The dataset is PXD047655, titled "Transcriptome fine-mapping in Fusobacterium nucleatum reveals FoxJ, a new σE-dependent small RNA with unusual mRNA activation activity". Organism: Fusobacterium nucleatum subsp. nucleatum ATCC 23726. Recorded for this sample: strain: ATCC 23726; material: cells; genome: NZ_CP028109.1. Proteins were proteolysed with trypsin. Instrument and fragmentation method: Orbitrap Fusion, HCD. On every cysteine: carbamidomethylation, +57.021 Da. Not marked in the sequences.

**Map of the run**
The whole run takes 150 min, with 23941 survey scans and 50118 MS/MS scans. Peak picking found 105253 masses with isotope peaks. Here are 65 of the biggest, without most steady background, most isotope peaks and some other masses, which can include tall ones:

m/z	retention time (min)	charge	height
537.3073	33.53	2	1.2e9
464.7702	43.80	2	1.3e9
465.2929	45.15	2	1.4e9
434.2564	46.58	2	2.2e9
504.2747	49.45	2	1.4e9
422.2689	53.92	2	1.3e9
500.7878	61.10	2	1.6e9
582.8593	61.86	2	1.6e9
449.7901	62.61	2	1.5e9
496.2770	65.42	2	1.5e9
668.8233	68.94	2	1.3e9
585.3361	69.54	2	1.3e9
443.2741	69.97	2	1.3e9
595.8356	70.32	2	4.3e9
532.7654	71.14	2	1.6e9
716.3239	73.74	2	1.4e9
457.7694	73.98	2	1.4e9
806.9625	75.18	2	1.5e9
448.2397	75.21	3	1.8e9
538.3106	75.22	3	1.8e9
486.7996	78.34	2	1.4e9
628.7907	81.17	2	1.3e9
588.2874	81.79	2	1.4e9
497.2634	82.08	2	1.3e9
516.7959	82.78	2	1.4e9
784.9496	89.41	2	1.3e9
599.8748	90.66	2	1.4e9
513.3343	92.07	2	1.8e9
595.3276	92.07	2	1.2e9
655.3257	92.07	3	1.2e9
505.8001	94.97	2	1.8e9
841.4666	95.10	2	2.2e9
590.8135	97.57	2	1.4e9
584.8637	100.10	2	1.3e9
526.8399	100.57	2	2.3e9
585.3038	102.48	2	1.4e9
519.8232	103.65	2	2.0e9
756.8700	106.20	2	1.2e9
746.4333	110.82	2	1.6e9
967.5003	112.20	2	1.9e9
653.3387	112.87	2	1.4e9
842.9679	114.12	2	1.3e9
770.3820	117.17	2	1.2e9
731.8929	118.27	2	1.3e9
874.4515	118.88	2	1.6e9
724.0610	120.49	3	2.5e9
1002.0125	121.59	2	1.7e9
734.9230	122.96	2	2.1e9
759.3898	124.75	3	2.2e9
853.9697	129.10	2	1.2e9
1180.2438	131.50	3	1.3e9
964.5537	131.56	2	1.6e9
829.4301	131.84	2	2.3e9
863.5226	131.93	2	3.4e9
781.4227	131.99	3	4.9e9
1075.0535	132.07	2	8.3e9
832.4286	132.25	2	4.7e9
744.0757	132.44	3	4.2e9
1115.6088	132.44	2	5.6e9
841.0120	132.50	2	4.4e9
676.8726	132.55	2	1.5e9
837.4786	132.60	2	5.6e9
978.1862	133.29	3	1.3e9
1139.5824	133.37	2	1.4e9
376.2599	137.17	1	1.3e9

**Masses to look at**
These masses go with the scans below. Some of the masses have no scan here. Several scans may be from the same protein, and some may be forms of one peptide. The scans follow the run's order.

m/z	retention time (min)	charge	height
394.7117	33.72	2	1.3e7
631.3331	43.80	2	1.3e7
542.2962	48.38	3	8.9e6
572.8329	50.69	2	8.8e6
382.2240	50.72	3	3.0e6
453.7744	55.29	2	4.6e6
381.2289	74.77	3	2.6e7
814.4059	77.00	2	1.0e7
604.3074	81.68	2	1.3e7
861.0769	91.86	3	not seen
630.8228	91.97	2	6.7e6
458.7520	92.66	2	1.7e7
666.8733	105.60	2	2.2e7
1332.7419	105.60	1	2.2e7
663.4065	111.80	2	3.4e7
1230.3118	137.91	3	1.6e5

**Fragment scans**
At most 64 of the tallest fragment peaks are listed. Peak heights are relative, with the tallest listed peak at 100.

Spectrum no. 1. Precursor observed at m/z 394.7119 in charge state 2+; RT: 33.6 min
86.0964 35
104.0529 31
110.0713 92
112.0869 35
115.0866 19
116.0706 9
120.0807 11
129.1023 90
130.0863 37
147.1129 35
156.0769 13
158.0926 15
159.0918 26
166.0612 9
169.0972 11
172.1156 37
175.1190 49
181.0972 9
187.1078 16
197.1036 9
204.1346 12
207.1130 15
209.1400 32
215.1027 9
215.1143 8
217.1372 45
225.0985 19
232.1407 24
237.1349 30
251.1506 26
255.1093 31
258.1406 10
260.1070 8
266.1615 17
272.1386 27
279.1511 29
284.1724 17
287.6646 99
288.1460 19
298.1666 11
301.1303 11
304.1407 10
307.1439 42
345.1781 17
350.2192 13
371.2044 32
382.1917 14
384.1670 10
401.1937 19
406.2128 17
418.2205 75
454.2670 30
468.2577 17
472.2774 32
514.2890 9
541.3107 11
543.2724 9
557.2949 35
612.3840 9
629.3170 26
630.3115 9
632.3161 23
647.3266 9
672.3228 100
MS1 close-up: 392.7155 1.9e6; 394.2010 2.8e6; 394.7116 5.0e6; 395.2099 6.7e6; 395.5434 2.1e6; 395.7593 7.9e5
Candidate: unidentified

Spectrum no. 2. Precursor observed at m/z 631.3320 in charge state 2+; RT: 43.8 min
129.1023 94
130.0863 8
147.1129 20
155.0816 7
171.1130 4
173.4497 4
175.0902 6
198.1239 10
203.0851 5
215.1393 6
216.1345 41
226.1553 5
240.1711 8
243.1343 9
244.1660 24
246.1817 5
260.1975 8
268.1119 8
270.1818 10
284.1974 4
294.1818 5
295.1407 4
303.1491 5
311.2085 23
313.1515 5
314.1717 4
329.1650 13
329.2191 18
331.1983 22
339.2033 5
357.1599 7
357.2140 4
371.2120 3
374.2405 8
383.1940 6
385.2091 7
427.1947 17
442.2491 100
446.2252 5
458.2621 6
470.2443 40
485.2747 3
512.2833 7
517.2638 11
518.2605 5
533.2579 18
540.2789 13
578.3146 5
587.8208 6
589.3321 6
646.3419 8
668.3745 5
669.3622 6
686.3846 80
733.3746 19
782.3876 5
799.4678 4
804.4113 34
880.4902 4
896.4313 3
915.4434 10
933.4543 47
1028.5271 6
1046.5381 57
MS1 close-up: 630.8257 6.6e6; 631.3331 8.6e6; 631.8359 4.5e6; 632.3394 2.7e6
Candidate: SKLEASISDSPK
Conf.: strong, 90%
Source protein: Haloacid dehalogenase-like hydrolase (HMPREF0397_0015, D5R9Y0)
Peaks accounted for:
129.1023: y(1)-H2O
130.0863: y(1)-NH3
147.1129: y(1)
198.1239: b(2)-H2O
215.1393: internal LE-CO
216.1345: b(2)
226.1553: y(2)-H2O
243.1343: internal LE
244.1660: y(2)
311.2085: b(3)-H2O
314.1717: y(3)-NH3
329.2191: b(3)
331.1983: y(3)
446.2252: y(4)
458.2621: b(4)
533.2579: y(5)
587.8208: y(11)++
646.3419: y(6)
733.3746: y(7)
804.4113: y(8)
915.4434: y(9)-H2O
933.4543: y(9)
1028.5271: y(10)-H2O
1046.5381: y(10)

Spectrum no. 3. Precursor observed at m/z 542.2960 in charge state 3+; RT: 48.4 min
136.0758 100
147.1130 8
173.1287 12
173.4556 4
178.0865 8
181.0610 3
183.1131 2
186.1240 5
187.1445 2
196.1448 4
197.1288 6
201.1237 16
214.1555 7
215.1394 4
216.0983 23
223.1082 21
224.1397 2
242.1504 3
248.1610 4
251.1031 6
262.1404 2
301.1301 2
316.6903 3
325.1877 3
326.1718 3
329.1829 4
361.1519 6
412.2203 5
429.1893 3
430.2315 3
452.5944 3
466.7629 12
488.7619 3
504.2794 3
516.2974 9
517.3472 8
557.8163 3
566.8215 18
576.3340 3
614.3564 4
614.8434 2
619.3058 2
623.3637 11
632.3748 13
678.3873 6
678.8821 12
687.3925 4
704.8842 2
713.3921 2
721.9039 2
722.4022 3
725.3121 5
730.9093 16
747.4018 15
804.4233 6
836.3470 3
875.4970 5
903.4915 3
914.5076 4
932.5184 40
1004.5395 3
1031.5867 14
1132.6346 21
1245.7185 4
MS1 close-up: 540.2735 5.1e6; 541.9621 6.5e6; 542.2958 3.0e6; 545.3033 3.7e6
Candidate: YSQITVGKDDRITK isolated at M+1
Conf.: very strong, 99%
Source protein: Bacterial sugar transferase (wcfS, D5RFH4)
Peaks accounted for:
136.0758: immonium Y
147.1130: y(1)
173.1287: internal TV-CO
183.1131: internal TV-H2O
186.1240: internal GK
187.1445: internal IT-CO
197.1288: internal IT-H2O
201.1237: internal TV
214.1555: internal QI-CO
215.1394: internal IT
216.0983: internal SQ
223.1082: a(2)
242.1504: internal QI
248.1610: y(2)
251.1031: b(2)
316.6903: y(5)++
329.1829: internal SQI
361.1519: b(3)-H2O
430.2315: internal SQIT
466.7629: y(8)++
516.2974: y(9)++
517.3472: y(4)
557.8163: y(10)-H2O++
566.8215: y(10)++
623.3637: y(11)++
632.3748: y(5)
678.3873: y(12)-H2O++
678.8821: y(12)-NH3++
687.3925: y(12)++
721.9039: y(13)-H2O++
722.4022: y(13)-NH3++
730.9093: y(13)++
747.4018: y(6)
875.4970: y(7)
914.5076: y(8)-H2O
932.5184: y(8)
1031.5867: y(9)
1132.6346: y(10)
1245.7185: y(11)

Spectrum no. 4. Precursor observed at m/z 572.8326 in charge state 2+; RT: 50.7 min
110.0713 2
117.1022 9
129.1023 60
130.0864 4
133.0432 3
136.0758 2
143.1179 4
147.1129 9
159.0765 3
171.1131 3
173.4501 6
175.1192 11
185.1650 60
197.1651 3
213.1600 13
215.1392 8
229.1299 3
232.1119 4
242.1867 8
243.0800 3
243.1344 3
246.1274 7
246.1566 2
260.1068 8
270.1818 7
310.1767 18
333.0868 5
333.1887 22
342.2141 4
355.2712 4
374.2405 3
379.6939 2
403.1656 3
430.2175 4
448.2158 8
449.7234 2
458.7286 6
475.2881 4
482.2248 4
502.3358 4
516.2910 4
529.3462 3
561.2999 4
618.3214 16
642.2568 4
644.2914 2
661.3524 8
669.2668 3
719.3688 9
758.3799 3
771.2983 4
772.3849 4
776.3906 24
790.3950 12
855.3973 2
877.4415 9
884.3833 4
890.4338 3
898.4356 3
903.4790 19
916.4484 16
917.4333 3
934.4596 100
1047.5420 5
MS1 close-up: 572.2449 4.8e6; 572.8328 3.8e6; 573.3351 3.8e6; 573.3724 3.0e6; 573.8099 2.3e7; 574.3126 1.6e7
Candidate: LKIEGETNLK
Conf.: strong, 90%
Source protein: Alanine racemase domain protein (HMPREF0397_0197, D5RAG2)
Peaks accounted for:
129.1023: y(1)-H2O
130.0864: y(1)-NH3
147.1129: y(1)
242.1867: b(2)
355.2712: b(3)
374.2405: y(3)
475.2881: y(4)
516.2910: y(9)++
661.3524: y(6)
772.3849: y(7)-H2O
790.3950: y(7)
903.4790: y(8)
Probably co-isolated: VIGTGTGLDSAR [z=2] - y(1) 175.1192, b(2) 213.1600, y(2) 246.1566, b(3) 270.1818, y(3) 333.1887, y(4) 448.2158, y(5) 561.2999, y(6) 618.3214, y(7) 719.3688, y(8) 776.3906, y(9) 877.4415, y(10) 934.4596, y(11) 1047.5420

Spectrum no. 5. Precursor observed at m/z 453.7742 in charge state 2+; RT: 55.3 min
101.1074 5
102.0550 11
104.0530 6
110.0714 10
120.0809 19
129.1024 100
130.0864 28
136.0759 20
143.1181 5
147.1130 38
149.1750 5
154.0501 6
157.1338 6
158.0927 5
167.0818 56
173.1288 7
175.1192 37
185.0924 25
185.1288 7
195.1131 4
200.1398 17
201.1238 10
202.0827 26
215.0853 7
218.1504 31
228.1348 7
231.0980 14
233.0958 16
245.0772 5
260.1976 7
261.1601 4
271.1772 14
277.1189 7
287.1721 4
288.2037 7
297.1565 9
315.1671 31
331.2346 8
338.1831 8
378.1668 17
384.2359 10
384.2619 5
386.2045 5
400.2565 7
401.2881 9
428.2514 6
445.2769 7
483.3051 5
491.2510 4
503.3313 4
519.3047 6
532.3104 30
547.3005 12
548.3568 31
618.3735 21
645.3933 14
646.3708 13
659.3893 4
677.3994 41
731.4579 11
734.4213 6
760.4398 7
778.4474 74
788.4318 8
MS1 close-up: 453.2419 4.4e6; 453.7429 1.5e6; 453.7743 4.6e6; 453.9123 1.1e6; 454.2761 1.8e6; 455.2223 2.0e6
Candidate: KTEFIIR
Conf.: very strong, 99%
Source protein: Alanine racemase domain protein (HMPREF0397_0197, D5RAG2)
Peaks accounted for:
101.1074: a(1)
102.0550: immonium E
120.0809: immonium F
158.0927: y(1)-NH3
175.1192: y(1)
271.1772: y(2)-NH3
288.2037: y(2)
378.1668: internal TEF
384.2619: y(3)-NH3
401.2881: y(3)
491.2510: internal TEFI
548.3568: y(4)
659.3893: y(5)-H2O
677.3994: y(5)
760.4398: y(6)-H2O
778.4474: y(6)

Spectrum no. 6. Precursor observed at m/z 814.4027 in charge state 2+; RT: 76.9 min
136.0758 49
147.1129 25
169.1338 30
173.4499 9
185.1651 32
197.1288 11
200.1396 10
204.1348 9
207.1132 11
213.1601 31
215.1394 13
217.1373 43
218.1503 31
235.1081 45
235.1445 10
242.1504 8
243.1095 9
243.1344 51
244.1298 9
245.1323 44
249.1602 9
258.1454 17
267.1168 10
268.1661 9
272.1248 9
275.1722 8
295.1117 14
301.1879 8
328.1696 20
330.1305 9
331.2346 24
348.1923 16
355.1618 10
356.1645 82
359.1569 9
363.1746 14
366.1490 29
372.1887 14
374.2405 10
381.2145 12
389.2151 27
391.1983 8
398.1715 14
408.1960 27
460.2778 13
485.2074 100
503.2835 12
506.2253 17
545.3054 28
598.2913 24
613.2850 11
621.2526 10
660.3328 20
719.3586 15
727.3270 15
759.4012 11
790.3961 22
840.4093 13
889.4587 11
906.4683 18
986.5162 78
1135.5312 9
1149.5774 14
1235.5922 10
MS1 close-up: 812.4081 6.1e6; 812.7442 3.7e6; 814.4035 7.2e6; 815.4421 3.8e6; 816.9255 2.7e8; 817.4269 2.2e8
Candidate: IMYAYPVASEENIK
Conf.: very strong, 99%
Source protein: Alanine racemase domain protein (HMPREF0397_0197, D5RAG2)
Peaks accounted for:
136.0758: immonium Y
147.1129: y(1)
217.1373: a(2)
245.1323: b(2)
258.1454: internal VAS
268.1661: internal PVA
366.1490: internal MYA
374.2405: y(3)
398.1715: internal YAY
408.1960: b(3)
503.2835: y(4)
613.2850: internal PVASEE
719.3586: y(6)
790.3961: y(7)
889.4587: y(8)
986.5162: y(9)
1149.5774: y(10)

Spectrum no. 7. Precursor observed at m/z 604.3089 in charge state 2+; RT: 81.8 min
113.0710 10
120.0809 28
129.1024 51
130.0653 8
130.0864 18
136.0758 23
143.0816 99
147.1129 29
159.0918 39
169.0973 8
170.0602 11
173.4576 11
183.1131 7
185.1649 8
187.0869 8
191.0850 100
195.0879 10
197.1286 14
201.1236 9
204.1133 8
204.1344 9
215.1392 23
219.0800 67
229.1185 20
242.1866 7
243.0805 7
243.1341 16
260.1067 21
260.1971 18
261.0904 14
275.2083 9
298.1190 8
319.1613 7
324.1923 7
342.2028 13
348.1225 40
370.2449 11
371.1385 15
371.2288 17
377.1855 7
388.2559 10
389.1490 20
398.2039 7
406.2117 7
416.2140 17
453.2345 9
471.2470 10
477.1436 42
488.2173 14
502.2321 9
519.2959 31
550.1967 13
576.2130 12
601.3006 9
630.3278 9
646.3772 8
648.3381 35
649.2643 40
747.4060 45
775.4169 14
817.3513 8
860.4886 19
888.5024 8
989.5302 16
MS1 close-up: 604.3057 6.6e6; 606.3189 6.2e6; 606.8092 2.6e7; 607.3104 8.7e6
Candidate: SMEIVEMQIK
Conf.: very strong, 99%
Source protein: Alanine racemase domain protein (HMPREF0397_0197, D5RAG2)
Peaks accounted for:
129.1024: y(1)-H2O
130.0864: y(1)-NH3
147.1129: y(1)
191.0850: a(2)
219.0800: b(2)
242.1866: y(2)-H2O
260.1971: y(2)
324.1923: internal EIV-H2O
342.2028: internal EIV
348.1225: b(3)
370.2449: y(3)-H2O
371.1385: internal EMQ-H2O
371.2288: y(3)-NH3
388.2559: y(3)
389.1490: internal EMQ
471.2470: internal EIVE
488.2173: internal VEMQ
502.2321: internal EMQI
519.2959: y(4)
630.3278: y(5)-H2O
648.3381: y(5)
747.4060: y(6)
860.4886: y(7)
989.5302: y(8)

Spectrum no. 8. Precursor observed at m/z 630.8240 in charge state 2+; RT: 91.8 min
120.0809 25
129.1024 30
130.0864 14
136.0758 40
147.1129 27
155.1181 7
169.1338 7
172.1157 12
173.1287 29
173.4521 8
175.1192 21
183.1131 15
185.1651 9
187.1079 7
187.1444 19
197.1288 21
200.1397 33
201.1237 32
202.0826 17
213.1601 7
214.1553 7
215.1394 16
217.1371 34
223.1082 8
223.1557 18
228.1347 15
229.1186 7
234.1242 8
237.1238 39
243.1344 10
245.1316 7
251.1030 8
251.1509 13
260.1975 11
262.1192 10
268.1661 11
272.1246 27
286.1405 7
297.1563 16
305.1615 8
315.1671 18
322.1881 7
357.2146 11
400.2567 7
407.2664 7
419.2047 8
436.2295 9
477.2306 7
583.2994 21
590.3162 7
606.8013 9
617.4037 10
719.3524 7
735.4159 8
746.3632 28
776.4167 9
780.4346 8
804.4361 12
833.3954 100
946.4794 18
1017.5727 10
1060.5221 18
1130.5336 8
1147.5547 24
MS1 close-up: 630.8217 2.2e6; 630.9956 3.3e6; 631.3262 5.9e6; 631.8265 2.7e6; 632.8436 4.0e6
Candidate: ISNISYFNFR
Conf.: very strong, 99%
Source protein: DNA replication and repair protein RecF (recF, D5RE76)
Peaks accounted for:
120.0809: immonium F
136.0758: immonium Y
173.1287: a(2)
175.1192: y(1)
183.1131: b(2)-H2O
200.1397: internal NI-CO
201.1237: b(2)
202.0826: internal SN
223.1082: internal SY-CO
228.1347: internal NI
234.1242: internal FN-CO
251.1030: internal SY
262.1192: internal FN
297.1563: b(3)-H2O
305.1615: y(2)-NH3
315.1671: b(3)
322.1881: y(2)
419.2047: y(3)-NH3
436.2295: y(3)
583.2994: y(4)
746.3632: y(5)
833.3954: y(6)
946.4794: y(7)
1060.5221: y(8)
1130.5336: y(9)-NH3
1147.5547: y(9)

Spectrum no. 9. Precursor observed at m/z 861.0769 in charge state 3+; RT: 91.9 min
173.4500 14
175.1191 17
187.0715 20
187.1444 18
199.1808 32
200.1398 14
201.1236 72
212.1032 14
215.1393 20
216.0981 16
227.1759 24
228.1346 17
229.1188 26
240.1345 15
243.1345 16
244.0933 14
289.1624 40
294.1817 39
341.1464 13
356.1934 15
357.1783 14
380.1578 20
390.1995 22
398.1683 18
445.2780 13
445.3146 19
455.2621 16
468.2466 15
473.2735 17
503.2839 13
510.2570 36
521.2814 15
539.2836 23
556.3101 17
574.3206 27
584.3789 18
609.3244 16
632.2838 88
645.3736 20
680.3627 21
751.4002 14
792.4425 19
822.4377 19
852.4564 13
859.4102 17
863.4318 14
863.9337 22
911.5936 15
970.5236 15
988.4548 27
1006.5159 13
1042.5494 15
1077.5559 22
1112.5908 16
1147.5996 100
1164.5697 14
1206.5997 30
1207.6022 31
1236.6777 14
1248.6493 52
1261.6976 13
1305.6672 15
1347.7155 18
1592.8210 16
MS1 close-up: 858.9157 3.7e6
Candidate: EGATGALCGTLDEVEACCQIGIKK isolated at M+1
Conf.: strong, 90%
Source protein: Alanine racemase domain protein (HMPREF0397_0197, D5RAG2)
Peaks accounted for:
187.0715: b(2)
341.1464: b(4)-H2O
398.1683: b(5)-H2O
445.3146: y(4)
539.2836: y(9)++
1006.5159: y(8)
1077.5559: y(9)
1206.5997: y(10)
1207.6022: y(10) M+1
1305.6672: y(11)

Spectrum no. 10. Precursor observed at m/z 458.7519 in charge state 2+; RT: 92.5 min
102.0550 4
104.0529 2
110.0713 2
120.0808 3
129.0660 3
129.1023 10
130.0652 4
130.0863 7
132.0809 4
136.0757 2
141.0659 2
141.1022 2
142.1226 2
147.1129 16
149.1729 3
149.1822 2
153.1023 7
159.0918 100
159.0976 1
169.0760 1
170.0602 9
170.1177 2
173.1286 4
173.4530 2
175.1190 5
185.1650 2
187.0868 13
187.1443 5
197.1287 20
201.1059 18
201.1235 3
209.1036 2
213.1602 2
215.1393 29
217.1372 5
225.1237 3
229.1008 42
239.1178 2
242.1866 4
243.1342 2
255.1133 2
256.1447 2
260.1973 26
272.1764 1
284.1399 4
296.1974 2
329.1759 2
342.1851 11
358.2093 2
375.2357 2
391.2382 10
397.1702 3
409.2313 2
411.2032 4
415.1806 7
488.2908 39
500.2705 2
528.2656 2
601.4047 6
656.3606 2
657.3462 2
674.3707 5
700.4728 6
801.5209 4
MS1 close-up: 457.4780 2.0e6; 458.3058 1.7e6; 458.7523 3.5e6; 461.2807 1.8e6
Candidate: ELWPMIK
Conf.: very strong, 99%
Source protein: Alanine racemase domain protein (HMPREF0397_0197, D5RAG2)
Peaks accounted for:
102.0550: a(1)
104.0529: immonium M
129.1023: y(1)-H2O
130.0863: y(1)-NH3
147.1129: y(1)
159.0918: immonium W
201.1059: internal PM-CO
215.1393: a(2)
225.1237: b(2)-H2O
229.1008: internal PM
242.1866: y(2)-H2O
243.1342: b(2)
256.1447: internal WP-CO
260.1973: y(2)
284.1399: internal WP
329.1759: y(5)-NH3++
342.1851: internal PMI
391.2382: y(3)
411.2032: b(3)-H2O
415.1806: internal WPM
488.2908: y(4)
528.2656: internal LWPM
657.3462: y(5)-NH3
674.3707: y(5)
Probably co-isolated: ITVIISLR [z=2] - y(1) 175.1190, y(3) 375.2357, y(5) 601.4047, y(6) 700.4728, y(7) 801.5209

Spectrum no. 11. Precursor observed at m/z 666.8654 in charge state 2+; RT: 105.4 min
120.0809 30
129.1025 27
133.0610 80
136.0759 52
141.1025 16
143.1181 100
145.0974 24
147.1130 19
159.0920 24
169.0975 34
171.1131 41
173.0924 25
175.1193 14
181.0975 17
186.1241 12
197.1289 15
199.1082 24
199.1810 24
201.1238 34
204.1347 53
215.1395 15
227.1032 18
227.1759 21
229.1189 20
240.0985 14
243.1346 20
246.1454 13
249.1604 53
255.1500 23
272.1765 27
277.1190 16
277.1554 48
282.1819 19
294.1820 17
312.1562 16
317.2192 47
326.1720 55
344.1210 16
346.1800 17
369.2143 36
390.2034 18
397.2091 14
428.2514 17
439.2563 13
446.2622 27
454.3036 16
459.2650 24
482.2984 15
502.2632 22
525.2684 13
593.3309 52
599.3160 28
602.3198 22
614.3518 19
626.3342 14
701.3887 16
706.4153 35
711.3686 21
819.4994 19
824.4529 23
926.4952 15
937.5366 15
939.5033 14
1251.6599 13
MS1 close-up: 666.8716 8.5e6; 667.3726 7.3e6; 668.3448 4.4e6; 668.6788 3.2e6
Candidate: GLNNDLLFELGK
Conf.: very strong, 99%
Source protein: Haloacid dehalogenase-like hydrolase (HMPREF0397_0015, D5R9Y0)
Peaks accounted for:
120.0809: immonium F
129.1025: y(1)-H2O
143.1181: a(2)
147.1130: y(1)
171.1131: b(2)
186.1241: y(2)-H2O
204.1347: y(2)
317.2192: y(3)
344.1210: internal NND
390.2034: internal LFE
428.2514: y(4)-H2O
446.2622: y(4)
593.3309: y(5)
706.4153: y(6)
819.4994: y(7)
Probably co-isolated: DLPAILSVGASYK [z=2] - b(2) 229.1189, b(3) 326.1720, b(4) 397.2091, y(5) 525.2684, y(7) 711.3686, y(8) 824.4529, b(10) 937.5366

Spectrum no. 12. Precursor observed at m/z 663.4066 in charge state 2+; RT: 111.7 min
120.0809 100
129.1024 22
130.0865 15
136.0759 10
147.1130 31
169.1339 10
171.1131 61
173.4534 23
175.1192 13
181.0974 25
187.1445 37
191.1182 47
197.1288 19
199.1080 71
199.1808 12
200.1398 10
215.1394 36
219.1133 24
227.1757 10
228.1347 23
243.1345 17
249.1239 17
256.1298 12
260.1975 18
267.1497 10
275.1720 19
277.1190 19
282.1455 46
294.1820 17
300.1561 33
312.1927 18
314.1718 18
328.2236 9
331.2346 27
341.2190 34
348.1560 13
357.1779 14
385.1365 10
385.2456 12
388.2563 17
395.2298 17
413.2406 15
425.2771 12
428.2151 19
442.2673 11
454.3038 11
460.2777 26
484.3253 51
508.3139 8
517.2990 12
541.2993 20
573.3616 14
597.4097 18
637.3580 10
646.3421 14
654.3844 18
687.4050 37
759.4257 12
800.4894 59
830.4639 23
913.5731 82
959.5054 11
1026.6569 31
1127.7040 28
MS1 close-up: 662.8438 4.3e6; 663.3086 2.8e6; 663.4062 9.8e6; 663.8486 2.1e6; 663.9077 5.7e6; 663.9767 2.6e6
Candidate: TPTILLNIEALK
Conf.: very strong, 99%
Source protein: Alanine racemase domain protein (HMPREF0397_0197, D5RAG2)
Peaks accounted for:
129.1024: y(1)-H2O
130.0865: y(1)-NH3
147.1130: y(1)
171.1131: a(2)
181.0974: b(2)-H2O
187.1445: internal TI-CO
197.1288: internal TI-H2O
199.1080: b(2)
199.1808: internal IL-CO
200.1398: internal LN-CO
215.1394: internal TI
227.1757: internal IL
228.1347: internal LN
243.1345: internal IE
260.1975: y(2)
282.1455: b(3)-H2O
294.1820: internal PTI-H2O
300.1561: b(3)
312.1927: internal PTI
314.1718: internal IEA
328.2236: internal TIL
331.2346: y(3)
341.2190: internal LLN
357.1779: internal NIE
385.2456: a(4)
395.2298: b(4)-H2O
413.2406: b(4)
425.2771: internal PTIL
428.2151: internal NIEA
442.2673: y(4)-H2O
454.3038: internal ILLN
460.2777: y(4)
508.3139: b(5)-H2O
573.3616: y(5)
687.4050: y(6)
800.4894: y(7)
913.5731: y(8)
1026.6569: y(9)
1127.7040: y(10)

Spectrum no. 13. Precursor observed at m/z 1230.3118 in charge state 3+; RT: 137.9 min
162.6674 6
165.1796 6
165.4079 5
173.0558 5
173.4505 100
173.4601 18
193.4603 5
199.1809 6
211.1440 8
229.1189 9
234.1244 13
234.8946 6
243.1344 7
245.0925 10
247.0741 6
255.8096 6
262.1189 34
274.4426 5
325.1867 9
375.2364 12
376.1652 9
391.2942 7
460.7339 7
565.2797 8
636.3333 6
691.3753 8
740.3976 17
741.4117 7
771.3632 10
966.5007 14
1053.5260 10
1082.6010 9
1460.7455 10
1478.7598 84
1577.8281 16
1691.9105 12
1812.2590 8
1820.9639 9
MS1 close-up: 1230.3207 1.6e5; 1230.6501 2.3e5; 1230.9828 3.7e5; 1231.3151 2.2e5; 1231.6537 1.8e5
Candidate: not identified

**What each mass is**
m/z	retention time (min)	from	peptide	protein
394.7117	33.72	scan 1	unassigned	-
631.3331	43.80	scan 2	SKLEASISDSPK	Haloacid dehalogenase-like hydrolase (D5R9Y0)
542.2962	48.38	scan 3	YSQITVGKDDRITK isolated at M+1	wcfS
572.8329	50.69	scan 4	LKIEGETNLK	Alanine racemase domain protein (D5RAG2)
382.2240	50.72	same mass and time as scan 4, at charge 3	LKIEGETNLK	Alanine racemase domain protein (D5RAG2)
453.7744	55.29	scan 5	KTEFIIR	Alanine racemase domain protein (D5RAG2)
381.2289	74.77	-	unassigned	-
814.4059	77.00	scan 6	IMYAYPVASEENIK	Alanine racemase domain protein (D5RAG2)
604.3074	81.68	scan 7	SMEIVEMQIK	Alanine racemase domain protein (D5RAG2)
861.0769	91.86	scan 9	EGATGALCGTLDEVEACCQIGIKK isolated at M+1	Alanine racemase domain protein (D5RAG2)
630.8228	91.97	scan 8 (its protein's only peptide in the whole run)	ISNISYFNFR	recF (rests on one peptide)
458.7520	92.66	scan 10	ELWPMIK	Alanine racemase domain protein (D5RAG2)
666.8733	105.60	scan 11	GLNNDLLFELGK	Haloacid dehalogenase-like hydrolase (D5R9Y0)
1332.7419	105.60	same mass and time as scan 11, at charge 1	GLNNDLLFELGK	Haloacid dehalogenase-like hydrolase (D5R9Y0)
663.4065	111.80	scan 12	TPTILLNIEALK	Alanine racemase domain protein (D5RAG2)
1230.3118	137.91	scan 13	unassigned	-

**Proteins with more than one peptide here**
- Scans 2 and 11: 2 peptides of Haloacid dehalogenase-like hydrolase (HMPREF0397_0015, D5R9Y0). These scans cover residues 75-86 and 289-300 of its 303 residues.
- Scans 4, 5, 6, 7, 9, 10 and 12: 7 peptides of Alanine racemase domain protein (HMPREF0397_0197, D5RAG2). These scans cover residues 8-19, 35-41, 45-92, 100-106 and 314-323 of its 369 residues.